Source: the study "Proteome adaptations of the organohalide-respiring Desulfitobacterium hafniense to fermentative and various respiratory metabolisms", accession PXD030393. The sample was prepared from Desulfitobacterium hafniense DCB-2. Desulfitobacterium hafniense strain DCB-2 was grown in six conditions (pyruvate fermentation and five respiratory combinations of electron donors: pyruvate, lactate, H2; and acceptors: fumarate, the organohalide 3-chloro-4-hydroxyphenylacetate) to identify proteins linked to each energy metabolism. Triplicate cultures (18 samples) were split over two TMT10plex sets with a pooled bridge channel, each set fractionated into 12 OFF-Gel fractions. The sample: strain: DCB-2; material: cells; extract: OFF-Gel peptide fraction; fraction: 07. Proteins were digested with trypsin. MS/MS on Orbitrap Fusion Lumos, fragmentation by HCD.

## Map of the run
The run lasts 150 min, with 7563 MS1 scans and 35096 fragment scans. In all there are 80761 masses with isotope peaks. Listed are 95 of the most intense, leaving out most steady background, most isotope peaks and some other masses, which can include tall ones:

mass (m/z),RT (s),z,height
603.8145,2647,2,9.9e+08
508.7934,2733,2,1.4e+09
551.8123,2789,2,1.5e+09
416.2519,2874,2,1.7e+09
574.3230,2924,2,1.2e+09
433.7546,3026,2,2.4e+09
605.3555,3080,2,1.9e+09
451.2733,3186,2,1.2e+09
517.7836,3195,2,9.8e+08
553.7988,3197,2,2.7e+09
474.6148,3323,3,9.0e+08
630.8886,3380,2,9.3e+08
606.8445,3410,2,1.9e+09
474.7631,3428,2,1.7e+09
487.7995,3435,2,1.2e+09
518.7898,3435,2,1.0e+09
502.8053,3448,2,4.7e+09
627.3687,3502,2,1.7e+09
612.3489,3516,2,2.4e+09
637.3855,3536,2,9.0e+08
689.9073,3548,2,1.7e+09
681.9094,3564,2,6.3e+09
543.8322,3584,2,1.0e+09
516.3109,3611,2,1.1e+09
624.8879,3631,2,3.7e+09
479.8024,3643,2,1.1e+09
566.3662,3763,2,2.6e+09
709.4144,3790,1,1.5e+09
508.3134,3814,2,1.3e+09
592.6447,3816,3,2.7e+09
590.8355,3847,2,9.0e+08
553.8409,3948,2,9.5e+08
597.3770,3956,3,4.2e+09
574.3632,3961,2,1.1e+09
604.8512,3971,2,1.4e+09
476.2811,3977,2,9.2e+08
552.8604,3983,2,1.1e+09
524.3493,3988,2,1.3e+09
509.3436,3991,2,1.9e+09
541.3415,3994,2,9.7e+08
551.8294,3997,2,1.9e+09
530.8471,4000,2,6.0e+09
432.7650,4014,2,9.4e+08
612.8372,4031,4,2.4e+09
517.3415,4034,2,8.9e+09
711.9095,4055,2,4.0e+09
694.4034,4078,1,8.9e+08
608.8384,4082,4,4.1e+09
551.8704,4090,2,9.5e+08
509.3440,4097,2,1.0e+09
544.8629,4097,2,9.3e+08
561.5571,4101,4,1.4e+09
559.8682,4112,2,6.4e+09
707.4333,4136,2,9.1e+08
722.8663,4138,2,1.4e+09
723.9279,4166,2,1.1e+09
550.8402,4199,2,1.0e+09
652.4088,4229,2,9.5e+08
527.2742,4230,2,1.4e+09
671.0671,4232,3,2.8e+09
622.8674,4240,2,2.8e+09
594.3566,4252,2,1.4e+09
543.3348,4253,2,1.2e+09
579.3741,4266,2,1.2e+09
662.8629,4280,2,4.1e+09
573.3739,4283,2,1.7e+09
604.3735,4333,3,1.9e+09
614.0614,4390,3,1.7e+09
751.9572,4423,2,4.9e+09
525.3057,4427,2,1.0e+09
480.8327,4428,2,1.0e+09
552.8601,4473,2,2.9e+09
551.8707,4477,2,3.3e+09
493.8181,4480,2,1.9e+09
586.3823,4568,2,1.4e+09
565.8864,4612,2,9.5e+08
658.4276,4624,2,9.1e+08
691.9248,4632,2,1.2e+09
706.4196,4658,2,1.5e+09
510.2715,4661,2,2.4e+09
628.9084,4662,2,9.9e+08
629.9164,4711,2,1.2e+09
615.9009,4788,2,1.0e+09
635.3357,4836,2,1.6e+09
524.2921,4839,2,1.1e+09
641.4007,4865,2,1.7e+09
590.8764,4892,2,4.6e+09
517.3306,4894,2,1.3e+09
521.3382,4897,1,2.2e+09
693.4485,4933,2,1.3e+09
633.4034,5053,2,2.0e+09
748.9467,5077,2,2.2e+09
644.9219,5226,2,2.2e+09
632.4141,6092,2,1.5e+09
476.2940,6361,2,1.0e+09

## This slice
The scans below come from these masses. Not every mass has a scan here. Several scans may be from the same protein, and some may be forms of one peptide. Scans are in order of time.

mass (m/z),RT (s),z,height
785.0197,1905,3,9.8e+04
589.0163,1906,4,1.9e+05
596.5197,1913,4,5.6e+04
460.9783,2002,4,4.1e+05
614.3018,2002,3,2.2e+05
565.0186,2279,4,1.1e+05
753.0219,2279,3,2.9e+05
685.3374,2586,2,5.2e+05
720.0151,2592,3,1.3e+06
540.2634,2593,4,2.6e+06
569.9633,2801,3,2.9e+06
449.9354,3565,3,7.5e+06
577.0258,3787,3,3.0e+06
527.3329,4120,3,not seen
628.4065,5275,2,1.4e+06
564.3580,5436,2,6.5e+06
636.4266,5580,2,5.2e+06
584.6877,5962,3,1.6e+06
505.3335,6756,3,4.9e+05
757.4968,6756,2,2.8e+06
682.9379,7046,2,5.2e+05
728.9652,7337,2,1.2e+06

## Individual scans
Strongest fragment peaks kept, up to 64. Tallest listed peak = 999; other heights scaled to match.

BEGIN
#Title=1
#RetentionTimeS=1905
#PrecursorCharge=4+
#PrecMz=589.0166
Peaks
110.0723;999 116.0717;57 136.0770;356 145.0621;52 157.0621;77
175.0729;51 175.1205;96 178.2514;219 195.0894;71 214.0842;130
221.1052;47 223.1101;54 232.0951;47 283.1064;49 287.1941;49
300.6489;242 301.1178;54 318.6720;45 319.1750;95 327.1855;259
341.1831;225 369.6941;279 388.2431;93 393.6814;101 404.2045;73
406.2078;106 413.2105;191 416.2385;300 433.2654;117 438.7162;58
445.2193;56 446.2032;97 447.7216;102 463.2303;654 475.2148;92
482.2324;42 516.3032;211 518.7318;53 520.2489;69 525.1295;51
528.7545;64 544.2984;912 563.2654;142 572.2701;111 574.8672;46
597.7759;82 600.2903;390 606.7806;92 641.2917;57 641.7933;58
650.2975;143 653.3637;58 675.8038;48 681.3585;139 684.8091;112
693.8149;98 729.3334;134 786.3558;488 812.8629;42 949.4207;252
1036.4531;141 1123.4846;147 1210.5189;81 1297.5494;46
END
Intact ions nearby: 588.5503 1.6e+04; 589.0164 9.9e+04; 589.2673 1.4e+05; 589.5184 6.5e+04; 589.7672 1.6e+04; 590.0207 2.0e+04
Matched peaks: 175.1205 y1, 319.1750 y3, 406.2078 y4, 463.2303 y5, 600.2903 y6, 300.6489 y6++, 729.3334 y7, 786.3558 y8, 393.6814 y8++, 949.4207 y9, 475.2148 y9++, 1036.4531 y10, 518.7318 y10++, 1123.4846 y11, 1210.5189 y12, 1297.5494 y13, 287.1941 b1, 416.2385 b2, 544.2984 b3, 681.3585 b4, 341.1831 b4++, 369.6941 b5++, 413.2105 b6++, 528.7545 b9++, 572.2701 b10++, 812.8629 b15++, 445.2193 y5-H2O, 446.2032 y5-NH3, 223.1101 y5-H2O++, 404.2045 b6-H2O++, 447.7216 b7-H2O++, 563.2654 b10-H2O++, 606.7806 b11-H2O++, 650.2975 b12-H2O++, 693.8149 b13-H2O++, 388.2431 a2, 516.3032 a3, 653.3637 a4, 145.0621 GS internal, 157.0621 SS-H2O internal, 175.0729 SS internal, 195.0894 HG internal, 214.0842 GSS-H2O internal, 232.0951 GSS internal, 110.0723 immonium H, 136.0770 immonium Y
Proposed peptide: [TMT6plex]-GEQHGSSSGSSSSYGQ[Deamidated]HGSGSR (prob. 0.99)

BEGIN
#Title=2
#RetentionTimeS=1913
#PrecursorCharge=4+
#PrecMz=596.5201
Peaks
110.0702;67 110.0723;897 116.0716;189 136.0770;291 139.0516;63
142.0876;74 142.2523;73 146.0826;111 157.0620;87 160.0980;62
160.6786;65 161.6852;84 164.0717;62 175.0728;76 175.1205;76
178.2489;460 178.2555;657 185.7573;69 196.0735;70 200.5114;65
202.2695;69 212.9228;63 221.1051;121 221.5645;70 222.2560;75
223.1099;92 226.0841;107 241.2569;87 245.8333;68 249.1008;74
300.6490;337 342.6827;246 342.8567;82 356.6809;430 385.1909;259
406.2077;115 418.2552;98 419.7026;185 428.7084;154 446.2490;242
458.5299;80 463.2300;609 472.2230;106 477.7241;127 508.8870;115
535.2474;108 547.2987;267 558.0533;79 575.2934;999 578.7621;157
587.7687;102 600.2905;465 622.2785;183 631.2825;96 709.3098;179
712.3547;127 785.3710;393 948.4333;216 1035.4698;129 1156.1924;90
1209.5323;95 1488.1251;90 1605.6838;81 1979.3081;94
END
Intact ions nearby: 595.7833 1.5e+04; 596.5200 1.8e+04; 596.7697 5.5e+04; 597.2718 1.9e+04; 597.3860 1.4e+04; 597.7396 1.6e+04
Matched peaks: 175.1205 y1, 406.2077 y4, 463.2300 y5, 600.2905 y6, 300.6490 y6++, 785.3710 y8, 948.4333 y9, 1035.4698 y10, 1209.5323 y12, 446.2490 b2, 575.2934 b3, 712.3547 b4, 356.6809 b4++, 385.1909 b5++, 428.7084 b6++, 472.2230 b7++, 587.7687 b10++, 631.2825 b11++, 419.7026 b6-H2O++, 535.2474 b9-H2O++, 578.7621 b10-H2O++, 622.2785 b11-H2O++, 709.3098 b13-H2O++, 418.2552 a2, 547.2987 a3, 157.0620 SS-H2O internal, 175.0728 SS internal, 110.0723 immonium H, 136.0770 immonium Y
Proposed peptide: [TMT6plex]-SEQ[Deamidated]HGSSSGSSSSYGQHGSGSR (prob. 0.99)

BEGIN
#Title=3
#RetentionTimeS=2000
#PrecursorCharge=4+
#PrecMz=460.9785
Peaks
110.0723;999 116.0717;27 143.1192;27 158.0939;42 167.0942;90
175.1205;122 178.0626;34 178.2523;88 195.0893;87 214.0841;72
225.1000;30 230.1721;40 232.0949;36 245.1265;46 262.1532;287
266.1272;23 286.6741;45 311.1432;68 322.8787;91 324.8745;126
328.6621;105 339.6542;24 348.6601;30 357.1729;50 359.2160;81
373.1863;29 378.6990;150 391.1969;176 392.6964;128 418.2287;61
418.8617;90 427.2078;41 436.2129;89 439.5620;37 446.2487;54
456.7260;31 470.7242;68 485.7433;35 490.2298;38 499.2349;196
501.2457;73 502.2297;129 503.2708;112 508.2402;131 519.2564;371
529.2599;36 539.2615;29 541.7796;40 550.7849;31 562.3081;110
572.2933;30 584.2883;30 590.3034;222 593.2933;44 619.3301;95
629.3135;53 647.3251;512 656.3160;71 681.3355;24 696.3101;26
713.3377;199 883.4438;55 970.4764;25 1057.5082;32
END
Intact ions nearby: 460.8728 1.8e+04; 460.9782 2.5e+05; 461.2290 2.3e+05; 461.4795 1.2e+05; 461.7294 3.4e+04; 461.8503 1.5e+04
Matched peaks: 175.1205 y1, 262.1532 y2, 391.1969 y3, 519.2564 y4, 656.3160 y5, 328.6621 y5++, 713.3377 y6, 357.1729 y6++, 883.4438 y8, 970.4764 y9, 485.7433 y9++, 1057.5082 y10, 529.2599 y10++, 359.2160 b1, 446.2487 b2, 503.2708 b3, 590.3034 b4, 647.3251 b5, 392.6964 b6++, 436.2129 b7++, 508.2402 b9++, 593.2933 b11++, 158.0939 y1-NH3, 245.1265 y2-NH3, 373.1863 y3-H2O, 501.2457 y4-H2O, 502.2297 y4-NH3, 696.3101 y6-NH3, 348.6601 y6-NH3++, 572.2933 b4-H2O, 629.3135 b5-H2O, 427.2078 b7-H2O++, 470.7242 b8-H2O++, 499.2349 b9-H2O++, 584.2883 b11-H2O++, 562.3081 a4, 619.3301 a5, 456.7260 prec-NH3++++, 167.0942 GH-CO internal, 195.0893 GH internal, 214.0841 SGS-H2O internal, 225.1000 HS internal, 232.0949 SGS internal, 266.1272 HQ internal, 110.0723 immonium H, 230.1721 tag ion
Proposed peptide: [TMT6plex]-ESGSGHSSGLGHQESR (prob. 0.99)

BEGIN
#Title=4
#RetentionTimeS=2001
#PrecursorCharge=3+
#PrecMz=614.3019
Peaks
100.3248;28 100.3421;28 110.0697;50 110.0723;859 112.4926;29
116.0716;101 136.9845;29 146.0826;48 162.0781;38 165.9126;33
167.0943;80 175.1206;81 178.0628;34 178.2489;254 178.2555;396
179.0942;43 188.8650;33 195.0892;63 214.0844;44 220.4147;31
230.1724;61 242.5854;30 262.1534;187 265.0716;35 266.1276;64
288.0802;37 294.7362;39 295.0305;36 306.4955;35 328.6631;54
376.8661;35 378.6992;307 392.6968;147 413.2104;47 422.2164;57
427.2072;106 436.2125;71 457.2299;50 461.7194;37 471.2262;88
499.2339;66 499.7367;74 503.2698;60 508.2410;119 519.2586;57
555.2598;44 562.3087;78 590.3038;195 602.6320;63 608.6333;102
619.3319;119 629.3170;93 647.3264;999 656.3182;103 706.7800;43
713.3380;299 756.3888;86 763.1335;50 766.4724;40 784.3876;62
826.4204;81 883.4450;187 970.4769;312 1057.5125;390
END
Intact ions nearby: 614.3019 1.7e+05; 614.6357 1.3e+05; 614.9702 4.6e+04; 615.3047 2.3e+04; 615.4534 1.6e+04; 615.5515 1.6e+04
Same neutral mass as scan 3, at another charge and at about the same time. Recurring here: scan 3's y2, y4, y5, y5++, y6, y8, y9 and y10.
Matched peaks: 175.1206 y1, 262.1534 y2, 519.2586 y4, 656.3182 y5, 328.6631 y5++, 713.3380 y6, 826.4204 y7, 883.4450 y8, 970.4769 y9, 1057.5125 y10, 503.2698 b3, 590.3038 b4, 647.3264 b5, 784.3876 b6, 392.6968 b6++, 436.2125 b7++, 508.2410 b9++, 629.3170 b5-H2O, 427.2072 b7-H2O++, 499.2339 b9-H2O++, 562.3087 a4, 619.3319 a5, 756.3888 a6, 167.0943 GH-CO internal, 195.0892 GH internal, 266.1276 HQ internal, 110.0723 immonium H, 230.1724 tag ion, 499.7367 b9-H2O++ M+1
Proposed peptide: [TMT6plex]-ESGSGHSSGLGHQESR (prob. 0.99)

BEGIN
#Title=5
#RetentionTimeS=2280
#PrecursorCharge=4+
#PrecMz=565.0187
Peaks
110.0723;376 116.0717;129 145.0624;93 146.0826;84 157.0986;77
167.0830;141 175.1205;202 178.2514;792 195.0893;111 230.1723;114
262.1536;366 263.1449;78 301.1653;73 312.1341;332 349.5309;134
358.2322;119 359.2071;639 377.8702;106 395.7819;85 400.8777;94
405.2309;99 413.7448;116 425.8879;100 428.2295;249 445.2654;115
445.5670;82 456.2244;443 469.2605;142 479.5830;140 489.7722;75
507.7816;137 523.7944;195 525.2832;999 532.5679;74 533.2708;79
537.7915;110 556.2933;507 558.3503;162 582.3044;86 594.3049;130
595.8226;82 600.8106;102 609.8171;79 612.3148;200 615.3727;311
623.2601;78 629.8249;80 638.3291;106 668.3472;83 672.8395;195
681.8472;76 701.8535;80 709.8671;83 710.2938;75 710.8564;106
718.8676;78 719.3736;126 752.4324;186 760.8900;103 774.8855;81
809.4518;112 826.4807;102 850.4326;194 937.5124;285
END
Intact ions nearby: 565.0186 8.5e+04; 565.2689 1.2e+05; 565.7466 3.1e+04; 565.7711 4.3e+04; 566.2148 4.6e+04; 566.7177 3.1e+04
Matched peaks: 175.1205 y1, 262.1536 y2, 359.2071 y3, 623.2601 y5, 312.1341 y5++, 710.2938 y6, 358.2322 b1, 445.2654 b2, 558.3503 b3, 615.3727 b4, 752.4324 b5, 809.4518 b6, 405.2309 b6++, 937.5124 b7, 469.2605 b7++, 537.7915 b8++, 377.8702 b9+++, 609.8171 b10++, 638.3291 b11++, 425.8879 b11+++, 681.8472 b12++, 428.2295 y4-H3PO4, 525.2832 y5-H3PO4, 263.1449 y5-H3PO4++, 612.3148 y6-H3PO4, 600.8106 b10-H2O++, 672.8395 b12-H2O++, 145.0624 GS internal, 195.0893 GH internal, 110.0723 immonium H, 230.1723 tag ion
Proposed peptide: [TMT6plex]-QSLGHGQHGSGSGQSPS[Phospho]PSR (prob. 0.98)

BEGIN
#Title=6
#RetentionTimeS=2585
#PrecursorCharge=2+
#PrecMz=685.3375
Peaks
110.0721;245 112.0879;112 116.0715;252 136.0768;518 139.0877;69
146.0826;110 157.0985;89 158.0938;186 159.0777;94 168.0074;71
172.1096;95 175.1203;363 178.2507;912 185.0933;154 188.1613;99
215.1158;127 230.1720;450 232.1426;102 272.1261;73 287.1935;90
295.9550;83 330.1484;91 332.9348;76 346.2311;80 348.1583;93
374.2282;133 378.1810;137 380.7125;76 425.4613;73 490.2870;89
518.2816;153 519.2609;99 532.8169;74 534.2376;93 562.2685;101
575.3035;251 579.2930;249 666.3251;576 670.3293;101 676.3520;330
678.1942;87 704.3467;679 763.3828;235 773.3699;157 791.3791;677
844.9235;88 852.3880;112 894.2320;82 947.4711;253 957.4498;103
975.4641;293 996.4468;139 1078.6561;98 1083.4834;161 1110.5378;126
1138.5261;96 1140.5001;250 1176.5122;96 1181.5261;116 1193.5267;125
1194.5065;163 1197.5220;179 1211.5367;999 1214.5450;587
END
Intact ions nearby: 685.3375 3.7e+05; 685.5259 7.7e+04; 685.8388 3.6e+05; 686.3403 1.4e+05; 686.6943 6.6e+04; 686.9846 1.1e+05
Matched peaks: 175.1203 y1, 232.1426 y2, 579.2930 y5, 666.3251 y6, 852.3880 y8, 996.4468 y10, 1083.4834 y11, 287.1935 b1, 374.2282 b2, 518.2816 b4, 575.3035 b5, 704.3467 b6, 791.3791 b7, 975.4641 b9, 1138.5261 b10, 158.0938 y1-NH3, 215.1158 y2-NH3, 378.1810 y3-NH3, 562.2685 y5-NH3, 773.3699 b7-H2O, 957.4498 b9-H2O, 346.2311 a2, 490.2870 a4, 676.3520 a6, 763.3828 a7, 947.4711 a9, 1110.5378 a10, 157.0985 SP-CO internal, 185.0933 SP internal, 272.1261 SPS internal, 330.1484 PSY-H2O internal, 348.1583 PSY internal, 112.0879 immonium R-NH3, 136.0768 immonium Y, 230.1720 tag ion
Proposed peptide: [TMT6plex]-GSGSGQ[Deamidated]SPSYGR (prob. 0.99)

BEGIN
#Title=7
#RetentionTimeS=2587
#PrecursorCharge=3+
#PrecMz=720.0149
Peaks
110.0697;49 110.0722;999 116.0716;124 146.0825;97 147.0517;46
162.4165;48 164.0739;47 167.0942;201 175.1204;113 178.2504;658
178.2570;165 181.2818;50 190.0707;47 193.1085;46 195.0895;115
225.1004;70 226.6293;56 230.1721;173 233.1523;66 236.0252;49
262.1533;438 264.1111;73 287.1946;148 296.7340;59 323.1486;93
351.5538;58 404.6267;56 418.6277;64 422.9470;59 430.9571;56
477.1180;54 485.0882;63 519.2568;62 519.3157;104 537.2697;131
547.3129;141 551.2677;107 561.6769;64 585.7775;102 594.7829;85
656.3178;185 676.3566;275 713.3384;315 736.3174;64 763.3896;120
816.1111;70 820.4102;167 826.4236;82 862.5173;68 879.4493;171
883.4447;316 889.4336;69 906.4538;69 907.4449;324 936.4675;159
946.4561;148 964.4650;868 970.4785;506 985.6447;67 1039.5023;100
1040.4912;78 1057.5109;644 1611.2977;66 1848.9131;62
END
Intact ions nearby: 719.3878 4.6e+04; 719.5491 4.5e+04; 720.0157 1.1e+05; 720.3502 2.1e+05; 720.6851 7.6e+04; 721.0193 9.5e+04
Compared with scan 3, the neutral mass is about 317.14 Da heavier. The peaks in common include scan 3's y1, y2, y4, y5, y6, y8, y9 and y10. Shifted by that mass: that scan's b1 to 676.3566 (b4 here), b2 to 763.3896 (b5 here), b3 to 820.4102 (b6 here), b4 to 907.4449 (b7 here), b5 to 964.4650 (b8 here).
Matched peaks: 175.1204 y1, 262.1533 y2, 519.2568 y4, 656.3178 y5, 713.3384 y6, 826.4236 y7, 883.4447 y8, 970.4785 y9, 1057.5109 y10, 287.1946 b1, 547.3129 b3, 676.3566 b4, 763.3896 b5, 820.4102 b6, 907.4449 b7, 964.4650 b8, 551.2677 b9++, 594.7829 b10++, 1039.5023 y10-H2O, 1040.4912 y10-NH3, 889.4336 b7-H2O, 946.4561 b8-H2O, 585.7775 b10-H2O++, 519.3157 a3, 879.4493 a7, 936.4675 a8, 167.0942 GH-CO internal, 195.0895 GH internal, 225.1004 HS internal, 323.1486 GHQ internal, 110.0722 immonium H, 230.1721 tag ion
Proposed peptide: [TMT6plex]-GPYESGSGHSSGLGHQESR (prob. 0.99)

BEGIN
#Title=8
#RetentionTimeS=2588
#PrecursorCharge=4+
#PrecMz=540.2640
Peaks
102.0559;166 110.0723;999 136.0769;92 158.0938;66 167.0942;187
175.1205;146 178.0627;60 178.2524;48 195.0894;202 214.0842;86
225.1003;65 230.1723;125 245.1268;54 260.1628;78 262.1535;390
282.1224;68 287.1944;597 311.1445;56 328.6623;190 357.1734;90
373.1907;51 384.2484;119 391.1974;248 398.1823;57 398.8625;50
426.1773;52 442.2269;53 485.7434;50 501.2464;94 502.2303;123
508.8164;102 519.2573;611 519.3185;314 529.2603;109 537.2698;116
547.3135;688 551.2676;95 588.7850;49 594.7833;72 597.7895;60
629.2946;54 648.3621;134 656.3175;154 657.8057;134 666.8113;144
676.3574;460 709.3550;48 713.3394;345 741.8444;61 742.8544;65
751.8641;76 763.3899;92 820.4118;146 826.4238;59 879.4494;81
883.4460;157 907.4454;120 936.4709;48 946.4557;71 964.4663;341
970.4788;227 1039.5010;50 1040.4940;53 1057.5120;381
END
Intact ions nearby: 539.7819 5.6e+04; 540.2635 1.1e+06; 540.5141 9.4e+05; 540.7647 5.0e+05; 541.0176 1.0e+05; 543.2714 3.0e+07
Same neutral mass as scan 7, at another charge and at about the same time. The peaks in common include scan 7's y2, y4, y5, y6, y7, y8, y9 and y10.
Matched peaks: 175.1205 y1, 262.1535 y2, 391.1974 y3, 519.2573 y4, 656.3175 y5, 328.6623 y5++, 713.3394 y6, 357.1734 y6++, 826.4238 y7, 883.4460 y8, 442.2269 y8++, 970.4788 y9, 485.7434 y9++, 1057.5120 y10, 529.2603 y10++, 597.7895 y11++, 398.8625 y11+++, 741.8444 y15++, 287.1944 b1, 384.2484 b2, 547.3135 b3, 676.3574 b4, 763.3899 b5, 820.4118 b6, 907.4454 b7, 964.4663 b8, 551.2676 b9++, 594.7833 b10++, 666.8113 b12++, 751.8641 b14++, 158.0938 y1-NH3, 245.1268 y2-NH3, 373.1907 y3-H2O, 501.2464 y4-H2O, 502.2303 y4-NH3, 1039.5010 y10-H2O, 1040.4940 y10-NH3, 588.7850 y11-H2O++, 946.4557 b8-H2O, 629.2946 b11-H2O++, 657.8057 b12-H2O++, 742.8544 b14-H2O++, 519.3185 a3, 648.3621 a4, 879.4494 a7, 936.4709 a8, 167.0942 GH-CO internal, 195.0894 GH internal, 225.1003 HS internal, 282.1224 SGH internal, 102.0559 immonium E, 110.0723 immonium H, 136.0769 immonium Y, 230.1723 tag ion
Proposed peptide: [TMT6plex]-GPYESGSGHSSGLGHQESR (prob. 0.99)

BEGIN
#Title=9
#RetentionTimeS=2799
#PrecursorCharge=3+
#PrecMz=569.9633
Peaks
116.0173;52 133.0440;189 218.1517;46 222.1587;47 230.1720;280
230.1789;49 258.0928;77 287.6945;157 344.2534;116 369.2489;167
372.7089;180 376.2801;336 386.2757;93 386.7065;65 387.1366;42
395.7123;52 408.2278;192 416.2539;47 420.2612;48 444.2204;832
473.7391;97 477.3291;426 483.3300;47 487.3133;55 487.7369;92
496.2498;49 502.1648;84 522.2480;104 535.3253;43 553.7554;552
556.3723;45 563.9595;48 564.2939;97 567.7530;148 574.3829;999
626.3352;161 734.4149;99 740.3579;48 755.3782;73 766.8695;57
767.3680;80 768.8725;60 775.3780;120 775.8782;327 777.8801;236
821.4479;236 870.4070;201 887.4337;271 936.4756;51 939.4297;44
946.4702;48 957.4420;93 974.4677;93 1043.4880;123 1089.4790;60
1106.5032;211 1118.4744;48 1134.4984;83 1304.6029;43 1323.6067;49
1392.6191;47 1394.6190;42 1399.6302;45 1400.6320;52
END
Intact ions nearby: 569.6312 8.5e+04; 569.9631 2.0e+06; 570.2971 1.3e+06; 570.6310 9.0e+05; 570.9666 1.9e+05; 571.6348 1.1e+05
Matched peaks: 376.2801 y1, 477.3291 y2, 574.3829 y3, 287.6945 y3++, 734.4149 y4, 821.4479 y5, 936.4756 y6, 386.2757 b1, 483.3300 b2, 386.7065 b4++, 887.4337 b5, 444.2204 b5++, 974.4677 b6, 487.7369 b6++, 1134.4984 b7, 567.7530 b7++, 556.3723 y3-H2O, 1304.6029 y9-H2O, 626.3352 b3-NH3, 755.3782 b4-NH3, 870.4070 b5-NH3, 957.4420 b6-NH3, 946.4702 a6, 1106.5032 a7, 563.9595 prec-H2O+++, 258.0928 PC[Carbamidomethyl] internal, 387.1366 PC[Carbamidomethyl]E internal, 502.1648 PC[Carbamidomethyl]ED internal, 133.0440 immonium C(cam), 230.1720 tag ion, 564.2939 prec-H2O+++ M+1
Proposed peptide: [TMT6plex]-RPC[Carbamidomethyl]EDSC[Carbamidomethyl]PTK[TMT6plex] (prob. 0.99)

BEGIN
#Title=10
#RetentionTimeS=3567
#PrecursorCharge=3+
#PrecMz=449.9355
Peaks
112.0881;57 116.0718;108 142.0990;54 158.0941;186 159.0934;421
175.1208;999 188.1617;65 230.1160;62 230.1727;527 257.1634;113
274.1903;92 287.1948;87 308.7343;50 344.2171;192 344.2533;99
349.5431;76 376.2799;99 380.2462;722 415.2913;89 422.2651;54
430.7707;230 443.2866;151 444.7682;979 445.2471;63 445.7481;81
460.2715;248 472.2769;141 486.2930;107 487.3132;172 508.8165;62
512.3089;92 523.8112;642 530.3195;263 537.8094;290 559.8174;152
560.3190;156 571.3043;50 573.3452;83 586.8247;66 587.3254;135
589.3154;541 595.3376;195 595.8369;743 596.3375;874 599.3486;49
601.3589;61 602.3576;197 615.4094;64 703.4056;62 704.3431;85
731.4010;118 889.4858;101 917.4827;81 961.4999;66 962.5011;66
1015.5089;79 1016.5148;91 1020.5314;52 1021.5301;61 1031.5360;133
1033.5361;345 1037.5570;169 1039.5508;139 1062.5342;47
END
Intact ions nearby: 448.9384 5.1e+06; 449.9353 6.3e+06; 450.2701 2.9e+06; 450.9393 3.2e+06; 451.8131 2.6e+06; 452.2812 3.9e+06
Matched peaks: 175.1208 y1, 274.1903 y2, 460.2715 y3, 589.3154 y4, 704.3431 y5, 287.1948 b1, 380.2462 b3++, 444.7682 b4++, 537.8094 b5++, 158.0941 y1-NH3, 257.1634 y2-NH3, 571.3043 y4-H2O, 112.0881 immonium R-NH3, 159.0934 immonium W, 230.1727 tag ion
Proposed peptide: [TMT6plex]-GK[TMT6plex]DEWVR (prob. 0.99)

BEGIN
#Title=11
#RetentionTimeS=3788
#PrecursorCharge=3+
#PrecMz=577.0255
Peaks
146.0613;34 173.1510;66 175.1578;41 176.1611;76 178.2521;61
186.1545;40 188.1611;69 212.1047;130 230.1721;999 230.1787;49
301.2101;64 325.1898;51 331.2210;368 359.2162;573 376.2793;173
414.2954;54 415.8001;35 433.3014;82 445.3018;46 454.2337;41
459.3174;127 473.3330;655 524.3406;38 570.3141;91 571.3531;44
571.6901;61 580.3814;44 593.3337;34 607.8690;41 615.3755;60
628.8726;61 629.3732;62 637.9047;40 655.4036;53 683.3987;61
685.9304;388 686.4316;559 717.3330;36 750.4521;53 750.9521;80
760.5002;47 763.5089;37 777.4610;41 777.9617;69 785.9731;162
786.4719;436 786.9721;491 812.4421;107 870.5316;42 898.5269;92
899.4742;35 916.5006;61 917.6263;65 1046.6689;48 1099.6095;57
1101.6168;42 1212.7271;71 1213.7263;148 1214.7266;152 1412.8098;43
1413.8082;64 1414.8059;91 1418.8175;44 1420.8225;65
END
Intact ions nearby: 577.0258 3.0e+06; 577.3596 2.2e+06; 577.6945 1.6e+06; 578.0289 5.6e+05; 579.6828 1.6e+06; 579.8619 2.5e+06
Matched peaks: 376.2793 y1, 473.3330 y2, 415.8001 y3++, 917.6263 y4, 459.3174 y4++, 1046.6689 y5, 580.3814 y6++, 685.9304 y8++, 359.2162 b1, 570.3141 b3, 683.3987 b4, 812.4421 b5, 899.4742 b6, 628.8726 b7++, 331.2210 a1, 655.4036 a4, 571.3531 prec-NH3+++, 325.1898 PNL internal, 454.2337 PNLE internal, 898.5269 PNLESK[TMT6plex] internal, 230.1721 tag ion, 571.6901 prec-NH3+++ M+1, 629.3732 b7++ M+1, 686.4316 y8++ M+1
Proposed peptide: [TMT6plex]-EPNLESK[TMT6plex]PK[TMT6plex] (prob. 0.99)

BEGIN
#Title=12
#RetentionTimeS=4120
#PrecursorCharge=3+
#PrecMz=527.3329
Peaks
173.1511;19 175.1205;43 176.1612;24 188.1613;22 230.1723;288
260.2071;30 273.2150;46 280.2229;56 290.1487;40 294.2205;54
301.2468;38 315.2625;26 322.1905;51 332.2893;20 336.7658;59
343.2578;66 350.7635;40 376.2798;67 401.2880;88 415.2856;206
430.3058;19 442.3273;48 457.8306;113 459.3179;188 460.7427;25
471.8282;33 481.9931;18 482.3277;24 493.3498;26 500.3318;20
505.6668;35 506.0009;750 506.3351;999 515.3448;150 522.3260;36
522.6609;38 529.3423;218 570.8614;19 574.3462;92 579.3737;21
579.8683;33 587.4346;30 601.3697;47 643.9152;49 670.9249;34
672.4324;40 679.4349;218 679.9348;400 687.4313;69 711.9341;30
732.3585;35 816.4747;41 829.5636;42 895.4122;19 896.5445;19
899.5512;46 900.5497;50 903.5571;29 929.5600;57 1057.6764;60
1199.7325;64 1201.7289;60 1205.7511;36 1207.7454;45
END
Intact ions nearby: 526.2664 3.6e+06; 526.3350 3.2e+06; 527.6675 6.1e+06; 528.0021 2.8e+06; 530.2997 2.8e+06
Matched peaks: 376.2798 y1, 587.4346 b1, 294.2205 b1++, 350.7635 b2++, 829.5636 b3, 415.2856 b3++, 471.8282 b4++, 1057.6764 b5, 529.3423 b5++, 459.3179 y2-CH4SO, 574.3462 y3-CH4SO, 687.4313 y4-CH4SO, 816.4747 y5-CH4SO, 929.5600 y6-CH4SO, 506.0009 prec-CH4SO+++, 230.1723 tag ion, 506.3351 prec-CH4SO+++ M+1
Proposed peptide: [TMT6plex]-K[TMT6plex]LEIDM[Oxidation]K[TMT6plex] (prob. 0.90)

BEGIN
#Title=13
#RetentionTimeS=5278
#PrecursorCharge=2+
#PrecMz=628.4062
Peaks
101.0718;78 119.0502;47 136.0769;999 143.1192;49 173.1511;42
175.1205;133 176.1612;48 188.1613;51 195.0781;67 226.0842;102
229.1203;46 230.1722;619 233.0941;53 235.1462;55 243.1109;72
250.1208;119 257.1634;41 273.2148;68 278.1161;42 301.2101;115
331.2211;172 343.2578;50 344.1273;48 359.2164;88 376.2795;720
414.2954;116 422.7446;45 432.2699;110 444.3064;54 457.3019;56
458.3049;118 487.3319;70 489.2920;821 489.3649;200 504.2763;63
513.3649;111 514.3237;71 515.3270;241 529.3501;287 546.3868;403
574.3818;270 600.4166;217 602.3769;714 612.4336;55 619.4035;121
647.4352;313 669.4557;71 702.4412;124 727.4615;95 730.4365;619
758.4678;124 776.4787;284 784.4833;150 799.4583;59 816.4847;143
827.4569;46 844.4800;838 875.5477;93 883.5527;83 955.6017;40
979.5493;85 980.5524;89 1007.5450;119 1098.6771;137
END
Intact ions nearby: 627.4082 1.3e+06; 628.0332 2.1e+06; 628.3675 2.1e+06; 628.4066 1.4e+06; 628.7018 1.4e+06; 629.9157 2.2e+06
Matched peaks: 175.1205 y1, 529.3501 y5, 955.6017 y9, 301.2101 b1, 414.2954 b2, 513.3649 b3, 612.4336 b4, 727.4615 b5, 784.4833 b6, 883.5527 b7, 257.1634 y2-NH3, 273.2148 a1, 619.4035 prec-H2O++, 230.1722 tag ion
Proposed peptide: [TMT6plex]-ALVVDGVVVR (prob. 0.90)

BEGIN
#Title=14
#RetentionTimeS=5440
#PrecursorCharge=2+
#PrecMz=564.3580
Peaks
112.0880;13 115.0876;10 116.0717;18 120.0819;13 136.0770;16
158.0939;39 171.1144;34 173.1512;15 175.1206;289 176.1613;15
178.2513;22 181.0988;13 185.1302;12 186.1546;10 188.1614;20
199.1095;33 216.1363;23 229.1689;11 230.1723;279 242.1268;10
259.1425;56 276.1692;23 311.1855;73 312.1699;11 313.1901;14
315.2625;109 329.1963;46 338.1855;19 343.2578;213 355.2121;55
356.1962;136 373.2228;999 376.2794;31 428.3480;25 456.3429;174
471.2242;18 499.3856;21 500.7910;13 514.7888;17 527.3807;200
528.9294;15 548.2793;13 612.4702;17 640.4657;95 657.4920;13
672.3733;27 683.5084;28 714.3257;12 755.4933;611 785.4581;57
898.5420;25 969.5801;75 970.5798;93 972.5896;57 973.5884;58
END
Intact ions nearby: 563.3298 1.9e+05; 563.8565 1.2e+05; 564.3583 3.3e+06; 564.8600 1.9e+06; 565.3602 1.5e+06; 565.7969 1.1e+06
Matched peaks: 175.1206 y1, 276.1692 y2, 373.2228 y3, 672.3733 y6, 785.4581 y7, 343.2578 b1, 456.3429 b2, 527.3807 b3, 640.4657 b4, 755.4933 b5, 158.0939 y1-NH3, 259.1425 y2-NH3, 355.2121 y3-H2O, 356.1962 y3-NH3, 471.2242 y4-NH3, 315.2625 a1, 428.3480 a2, 499.3856 a3, 612.4702 a4, 171.1144 PT-CO internal, 181.0988 PT-H2O internal, 185.1302 LA internal, 199.1095 PT internal, 112.0880 immonium R-NH3, 230.1723 tag ion
Proposed peptide: [TMT6plex]-LLALDPTR (prob. 0.99)

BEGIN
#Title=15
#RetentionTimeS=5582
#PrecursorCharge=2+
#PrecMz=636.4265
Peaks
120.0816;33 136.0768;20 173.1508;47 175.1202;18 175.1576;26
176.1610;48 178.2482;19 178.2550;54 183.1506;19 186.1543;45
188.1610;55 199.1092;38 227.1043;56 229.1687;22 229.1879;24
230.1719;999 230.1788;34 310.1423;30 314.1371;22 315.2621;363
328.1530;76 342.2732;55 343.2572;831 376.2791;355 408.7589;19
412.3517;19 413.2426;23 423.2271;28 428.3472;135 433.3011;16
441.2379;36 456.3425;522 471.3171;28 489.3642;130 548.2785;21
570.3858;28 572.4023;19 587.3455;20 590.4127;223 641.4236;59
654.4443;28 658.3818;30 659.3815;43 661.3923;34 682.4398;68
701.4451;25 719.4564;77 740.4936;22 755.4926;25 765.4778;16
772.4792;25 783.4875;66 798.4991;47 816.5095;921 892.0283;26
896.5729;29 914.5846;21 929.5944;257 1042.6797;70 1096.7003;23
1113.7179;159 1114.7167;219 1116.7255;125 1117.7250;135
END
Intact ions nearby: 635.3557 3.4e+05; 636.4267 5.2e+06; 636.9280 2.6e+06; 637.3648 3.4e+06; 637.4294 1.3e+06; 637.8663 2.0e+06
Matched peaks: 376.2791 y1, 489.3642 y2, 590.4127 y3, 719.4564 y4, 816.5095 y5, 408.7589 y5++, 929.5944 y6, 343.2572 b1, 456.3425 b2, 682.4398 b4, 783.4875 b5, 896.5729 b6, 572.4023 y3-H2O, 701.4451 y4-H2O, 798.4991 y5-H2O, 765.4778 b5-H2O, 315.2621 a1, 428.3472 a2, 654.4443 a4, 755.4926 a5, 199.1092 PE-CO internal, 227.1043 PE internal, 310.1423 PET-H2O internal, 328.1530 PET internal, 441.2379 LPET internal, 230.1719 tag ion
Proposed peptide: [TMT6plex]-LLPETLK[TMT6plex] (prob. 0.99)

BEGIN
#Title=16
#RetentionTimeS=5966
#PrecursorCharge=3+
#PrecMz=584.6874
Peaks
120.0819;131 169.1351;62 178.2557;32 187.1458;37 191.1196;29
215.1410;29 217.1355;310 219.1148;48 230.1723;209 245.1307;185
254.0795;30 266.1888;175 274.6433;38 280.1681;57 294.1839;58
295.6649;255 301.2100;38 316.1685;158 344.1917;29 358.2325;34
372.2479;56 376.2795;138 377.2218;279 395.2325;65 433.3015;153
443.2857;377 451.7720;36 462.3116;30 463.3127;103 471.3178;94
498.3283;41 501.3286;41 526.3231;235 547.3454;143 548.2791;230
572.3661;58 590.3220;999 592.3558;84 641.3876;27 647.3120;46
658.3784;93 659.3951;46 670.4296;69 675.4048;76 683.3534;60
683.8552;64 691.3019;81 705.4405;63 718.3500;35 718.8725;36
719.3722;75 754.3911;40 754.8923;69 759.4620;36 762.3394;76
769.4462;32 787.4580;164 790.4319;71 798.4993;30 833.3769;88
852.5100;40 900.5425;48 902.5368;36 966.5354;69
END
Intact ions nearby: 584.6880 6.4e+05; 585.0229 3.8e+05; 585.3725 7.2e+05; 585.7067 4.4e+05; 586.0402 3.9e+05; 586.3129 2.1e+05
Matched peaks: 376.2795 y1, 463.3127 y2, 592.3558 y3, 705.4405 y4, 852.5100 y5, 501.3286 b3, 572.3661 b4, 659.3951 b5, 787.4580 b6, 900.5425 b7, 641.3876 b5-H2O, 769.4462 b6-H2O, 759.4620 a6, 120.0819 immonium F, 230.1723 tag ion
Proposed peptide: [TMT6plex]-GLTASQIFLESK[TMT6plex] (prob. 0.90)

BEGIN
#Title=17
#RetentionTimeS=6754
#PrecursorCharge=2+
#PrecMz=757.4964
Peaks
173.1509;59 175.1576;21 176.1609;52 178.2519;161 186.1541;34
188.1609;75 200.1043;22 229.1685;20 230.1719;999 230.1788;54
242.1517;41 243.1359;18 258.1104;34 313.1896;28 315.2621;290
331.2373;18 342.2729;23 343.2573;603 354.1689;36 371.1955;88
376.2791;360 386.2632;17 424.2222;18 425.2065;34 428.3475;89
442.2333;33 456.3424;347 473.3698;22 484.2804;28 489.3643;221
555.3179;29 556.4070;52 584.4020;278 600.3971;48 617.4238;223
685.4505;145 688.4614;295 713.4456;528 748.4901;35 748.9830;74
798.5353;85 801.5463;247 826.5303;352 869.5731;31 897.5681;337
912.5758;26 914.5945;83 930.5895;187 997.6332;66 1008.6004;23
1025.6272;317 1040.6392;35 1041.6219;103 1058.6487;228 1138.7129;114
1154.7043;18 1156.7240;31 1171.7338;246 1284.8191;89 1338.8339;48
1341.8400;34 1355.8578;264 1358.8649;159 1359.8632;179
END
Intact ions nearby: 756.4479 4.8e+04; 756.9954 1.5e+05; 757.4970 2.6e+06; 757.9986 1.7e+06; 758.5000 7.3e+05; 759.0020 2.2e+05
Matched peaks: 376.2791 y1, 489.3643 y2, 617.4238 y3, 688.4614 y4, 801.5463 y5, 930.5895 y6, 1058.6487 y7, 1171.7338 y8, 343.2573 b1, 456.3424 b2, 584.4020 b3, 713.4456 b4, 826.5303 b5, 897.5681 b6, 1025.6272 b7, 1138.7129 b8, 600.3971 y3-NH3, 912.5758 y6-H2O, 1040.6392 y7-H2O, 1041.6219 y7-NH3, 1154.7043 y8-NH3, 1008.6004 b7-NH3, 315.2621 a1, 428.3475 a2, 556.4070 a3, 685.4505 a4, 798.5353 a5, 869.5731 a6, 997.6332 a7, 748.4901 prec-H2O++, 748.9830 prec-NH3++, 200.1043 AQ internal, 242.1517 IQ internal, 243.1359 EL internal, 258.1104 QE internal, 313.1896 LAQ internal, 371.1955 IQE internal, 442.2333 QELA internal, 484.2804 IQEL internal, 230.1719 tag ion
Proposed peptide: [TMT6plex]-LIQELAQLK[TMT6plex] (prob. 0.99)

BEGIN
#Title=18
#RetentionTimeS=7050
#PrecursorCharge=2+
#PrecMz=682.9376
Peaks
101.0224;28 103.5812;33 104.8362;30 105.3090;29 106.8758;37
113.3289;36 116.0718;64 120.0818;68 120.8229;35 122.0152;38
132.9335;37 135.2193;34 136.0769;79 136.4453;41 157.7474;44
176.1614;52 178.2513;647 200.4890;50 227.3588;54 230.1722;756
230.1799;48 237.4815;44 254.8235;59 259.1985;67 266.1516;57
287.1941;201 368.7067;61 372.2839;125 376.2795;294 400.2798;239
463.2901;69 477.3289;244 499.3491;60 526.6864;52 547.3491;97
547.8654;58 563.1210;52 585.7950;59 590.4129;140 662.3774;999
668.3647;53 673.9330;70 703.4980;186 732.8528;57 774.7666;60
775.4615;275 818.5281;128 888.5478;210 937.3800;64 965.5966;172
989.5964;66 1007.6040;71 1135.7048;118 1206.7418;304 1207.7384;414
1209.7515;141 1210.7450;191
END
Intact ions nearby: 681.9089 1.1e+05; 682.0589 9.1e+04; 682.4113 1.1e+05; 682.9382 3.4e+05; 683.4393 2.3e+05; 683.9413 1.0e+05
Matched peaks: 376.2795 y1, 477.3289 y2, 590.4129 y3, 703.4980 y4, 818.5281 y5, 965.5966 y6, 287.1941 b1, 400.2798 b2, 547.3491 b3, 662.3774 b4, 775.4615 b5, 888.5478 b6, 989.5964 b7, 259.1985 a1, 372.2839 a2, 673.9330 prec-H2O++, 120.0818 immonium F, 230.1722 tag ion
Proposed peptide: [TMT6plex]-GLFDLLTK[TMT6plex] (prob. 0.99)

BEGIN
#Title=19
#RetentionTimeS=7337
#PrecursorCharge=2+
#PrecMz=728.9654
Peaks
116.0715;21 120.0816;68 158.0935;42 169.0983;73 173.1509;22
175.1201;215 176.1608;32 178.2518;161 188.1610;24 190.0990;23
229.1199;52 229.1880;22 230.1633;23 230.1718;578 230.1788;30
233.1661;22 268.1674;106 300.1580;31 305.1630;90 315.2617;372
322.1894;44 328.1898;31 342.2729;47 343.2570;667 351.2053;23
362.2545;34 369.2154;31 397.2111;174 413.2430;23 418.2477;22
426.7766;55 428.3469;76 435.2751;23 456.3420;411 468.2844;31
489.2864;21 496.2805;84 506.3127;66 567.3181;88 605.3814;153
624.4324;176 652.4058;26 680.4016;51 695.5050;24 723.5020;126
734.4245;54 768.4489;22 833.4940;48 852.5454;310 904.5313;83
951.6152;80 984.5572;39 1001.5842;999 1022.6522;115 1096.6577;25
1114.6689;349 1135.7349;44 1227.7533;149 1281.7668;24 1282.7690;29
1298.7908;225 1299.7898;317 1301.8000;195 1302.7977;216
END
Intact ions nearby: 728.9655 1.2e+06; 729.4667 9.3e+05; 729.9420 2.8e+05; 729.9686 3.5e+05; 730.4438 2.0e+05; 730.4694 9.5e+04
Matched peaks: 175.1201 y1, 322.1894 y2, 435.2751 y3, 506.3127 y4, 605.3814 y5, 734.4245 y6, 833.4940 y7, 904.5313 y8, 1001.5842 y9, 1114.6689 y10, 343.2570 b1, 456.3420 b2, 624.4324 b4, 723.5020 b5, 852.5454 b6, 951.6152 b7, 1022.6522 b8, 1135.7349 b9, 158.0935 y1-NH3, 305.1630 y2-NH3, 418.2477 y3-NH3, 489.2864 y4-NH3, 984.5572 y9-NH3, 1096.6577 y10-H2O, 315.2617 a1, 428.3469 a2, 695.5050 a5, 169.0983 PA internal, 229.1199 VE internal, 268.1674 PAV internal, 300.1580 AVE internal, 328.1898 VEV internal, 397.2111 PAVE internal, 413.2430 EVAL internal, 496.2805 PAVEV internal, 567.3181 PAVEVA internal, 120.0816 immonium F, 230.1718 tag ion
Proposed peptide: [TMT6plex]-LLPAVEVALFR (prob. 0.99)

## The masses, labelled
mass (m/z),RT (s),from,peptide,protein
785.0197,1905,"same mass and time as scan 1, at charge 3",[TMT6plex]-GEQHGSSSGSSSSYGQ[Deamidated]HGSGSR,"HRNR of Homo sapiens, a contaminant"
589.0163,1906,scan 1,[TMT6plex]-GEQHGSSSGSSSSYGQ[Deamidated]HGSGSR,"HRNR of Homo sapiens, a contaminant"
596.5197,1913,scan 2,[TMT6plex]-SEQ[Deamidated]HGSSSGSSSSYGQHGSGSR,"HRNR of Homo sapiens, a contaminant"
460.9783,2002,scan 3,[TMT6plex]-ESGSGHSSGLGHQESR,"HRNR of Homo sapiens, a contaminant"
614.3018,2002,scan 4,[TMT6plex]-ESGSGHSSGLGHQESR,"HRNR of Homo sapiens, a contaminant"
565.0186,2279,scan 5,[TMT6plex]-QSLGHGQHGSGSGQSPS[Phospho]PSR,"HRNR of Homo sapiens, a contaminant"
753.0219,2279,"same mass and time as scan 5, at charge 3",[TMT6plex]-QSLGHGQHGSGSGQSPS[Phospho]PSR,"HRNR of Homo sapiens, a contaminant"
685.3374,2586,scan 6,[TMT6plex]-GSGSGQ[Deamidated]SPSYGR,"HRNR of Homo sapiens, a contaminant"
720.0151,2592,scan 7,[TMT6plex]-GPYESGSGHSSGLGHQESR,"HRNR of Homo sapiens, a contaminant"
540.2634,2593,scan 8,[TMT6plex]-GPYESGSGHSSGLGHQESR,"HRNR of Homo sapiens, a contaminant"
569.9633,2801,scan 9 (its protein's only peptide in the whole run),[TMT6plex]-RPC[Carbamidomethyl]EDSC[Carbamidomethyl]PTK[TMT6plex],Hydrogenase large subunit domain protein (B8FYG9) (rests on one peptide)
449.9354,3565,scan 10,[TMT6plex]-GK[TMT6plex]DEWVR,Trimethylamine-N-oxide reductase (Cytochrome c) (B8G217)
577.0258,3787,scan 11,[TMT6plex]-EPNLESK[TMT6plex]PK[TMT6plex],Major facilitator superfamily MFS_1 (B8G1J2)
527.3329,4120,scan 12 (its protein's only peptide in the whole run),[TMT6plex]-K[TMT6plex]LEIDM[Oxidation]K[TMT6plex],"Transcriptional regulator, MarR family (B8FU75) (rests on one peptide)"
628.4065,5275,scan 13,[TMT6plex]-ALVVDGVVVR,Trimethylamine-N-oxide reductase (Cytochrome c) (B8G217)
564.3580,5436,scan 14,[TMT6plex]-LLALDPTR,histidine kinase (B8FX95)
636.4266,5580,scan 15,[TMT6plex]-LLPETLK[TMT6plex],Major facilitator superfamily MFS_1 (B8G1J2)
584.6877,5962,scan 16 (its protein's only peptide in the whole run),[TMT6plex]-GLTASQIFLESK[TMT6plex],Putative PAS/PAC sensor protein (B8FPD5) (rests on one peptide)
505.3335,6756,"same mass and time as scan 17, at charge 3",[TMT6plex]-LIQELAQLK[TMT6plex],histidine kinase (B8FX95)
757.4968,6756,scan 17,[TMT6plex]-LIQELAQLK[TMT6plex],histidine kinase (B8FX95)
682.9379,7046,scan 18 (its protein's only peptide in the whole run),[TMT6plex]-GLFDLLTK[TMT6plex],Uncharacterized protein (B8FYC4) (rests on one peptide)
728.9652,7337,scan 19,[TMT6plex]-LLPAVEVALFR,histidine kinase (B8FX95)

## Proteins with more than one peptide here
- Scans 1, 2, 3, 4, 5, 6, 7 and 8: 6 peptides of Hornerin (HRNR, Q86YZ3, Homo sapiens), a common contaminant. These scans cover residues 572-590, 897-908, 970-1011 and 1910-1931 of its 2850 residues.
- Scans 10 and 13: 2 peptides of Trimethylamine-N-oxide reductase (Cytochrome c) (Dhaf_1279, B8G217). These scans cover residues 70-79 and 135-141 of its 865 residues.
- Scans 11 and 15: 2 peptides of Major facilitator superfamily MFS_1 (Dhaf_3226, B8G1J2). These scans cover residues 180-195 of its 392 residues.
- Scans 14, 17 and 19: 3 peptides of histidine kinase (Dhaf_2790, B8FX95). These scans cover residues 52-60, 217-224 and 290-300 of its 393 residues.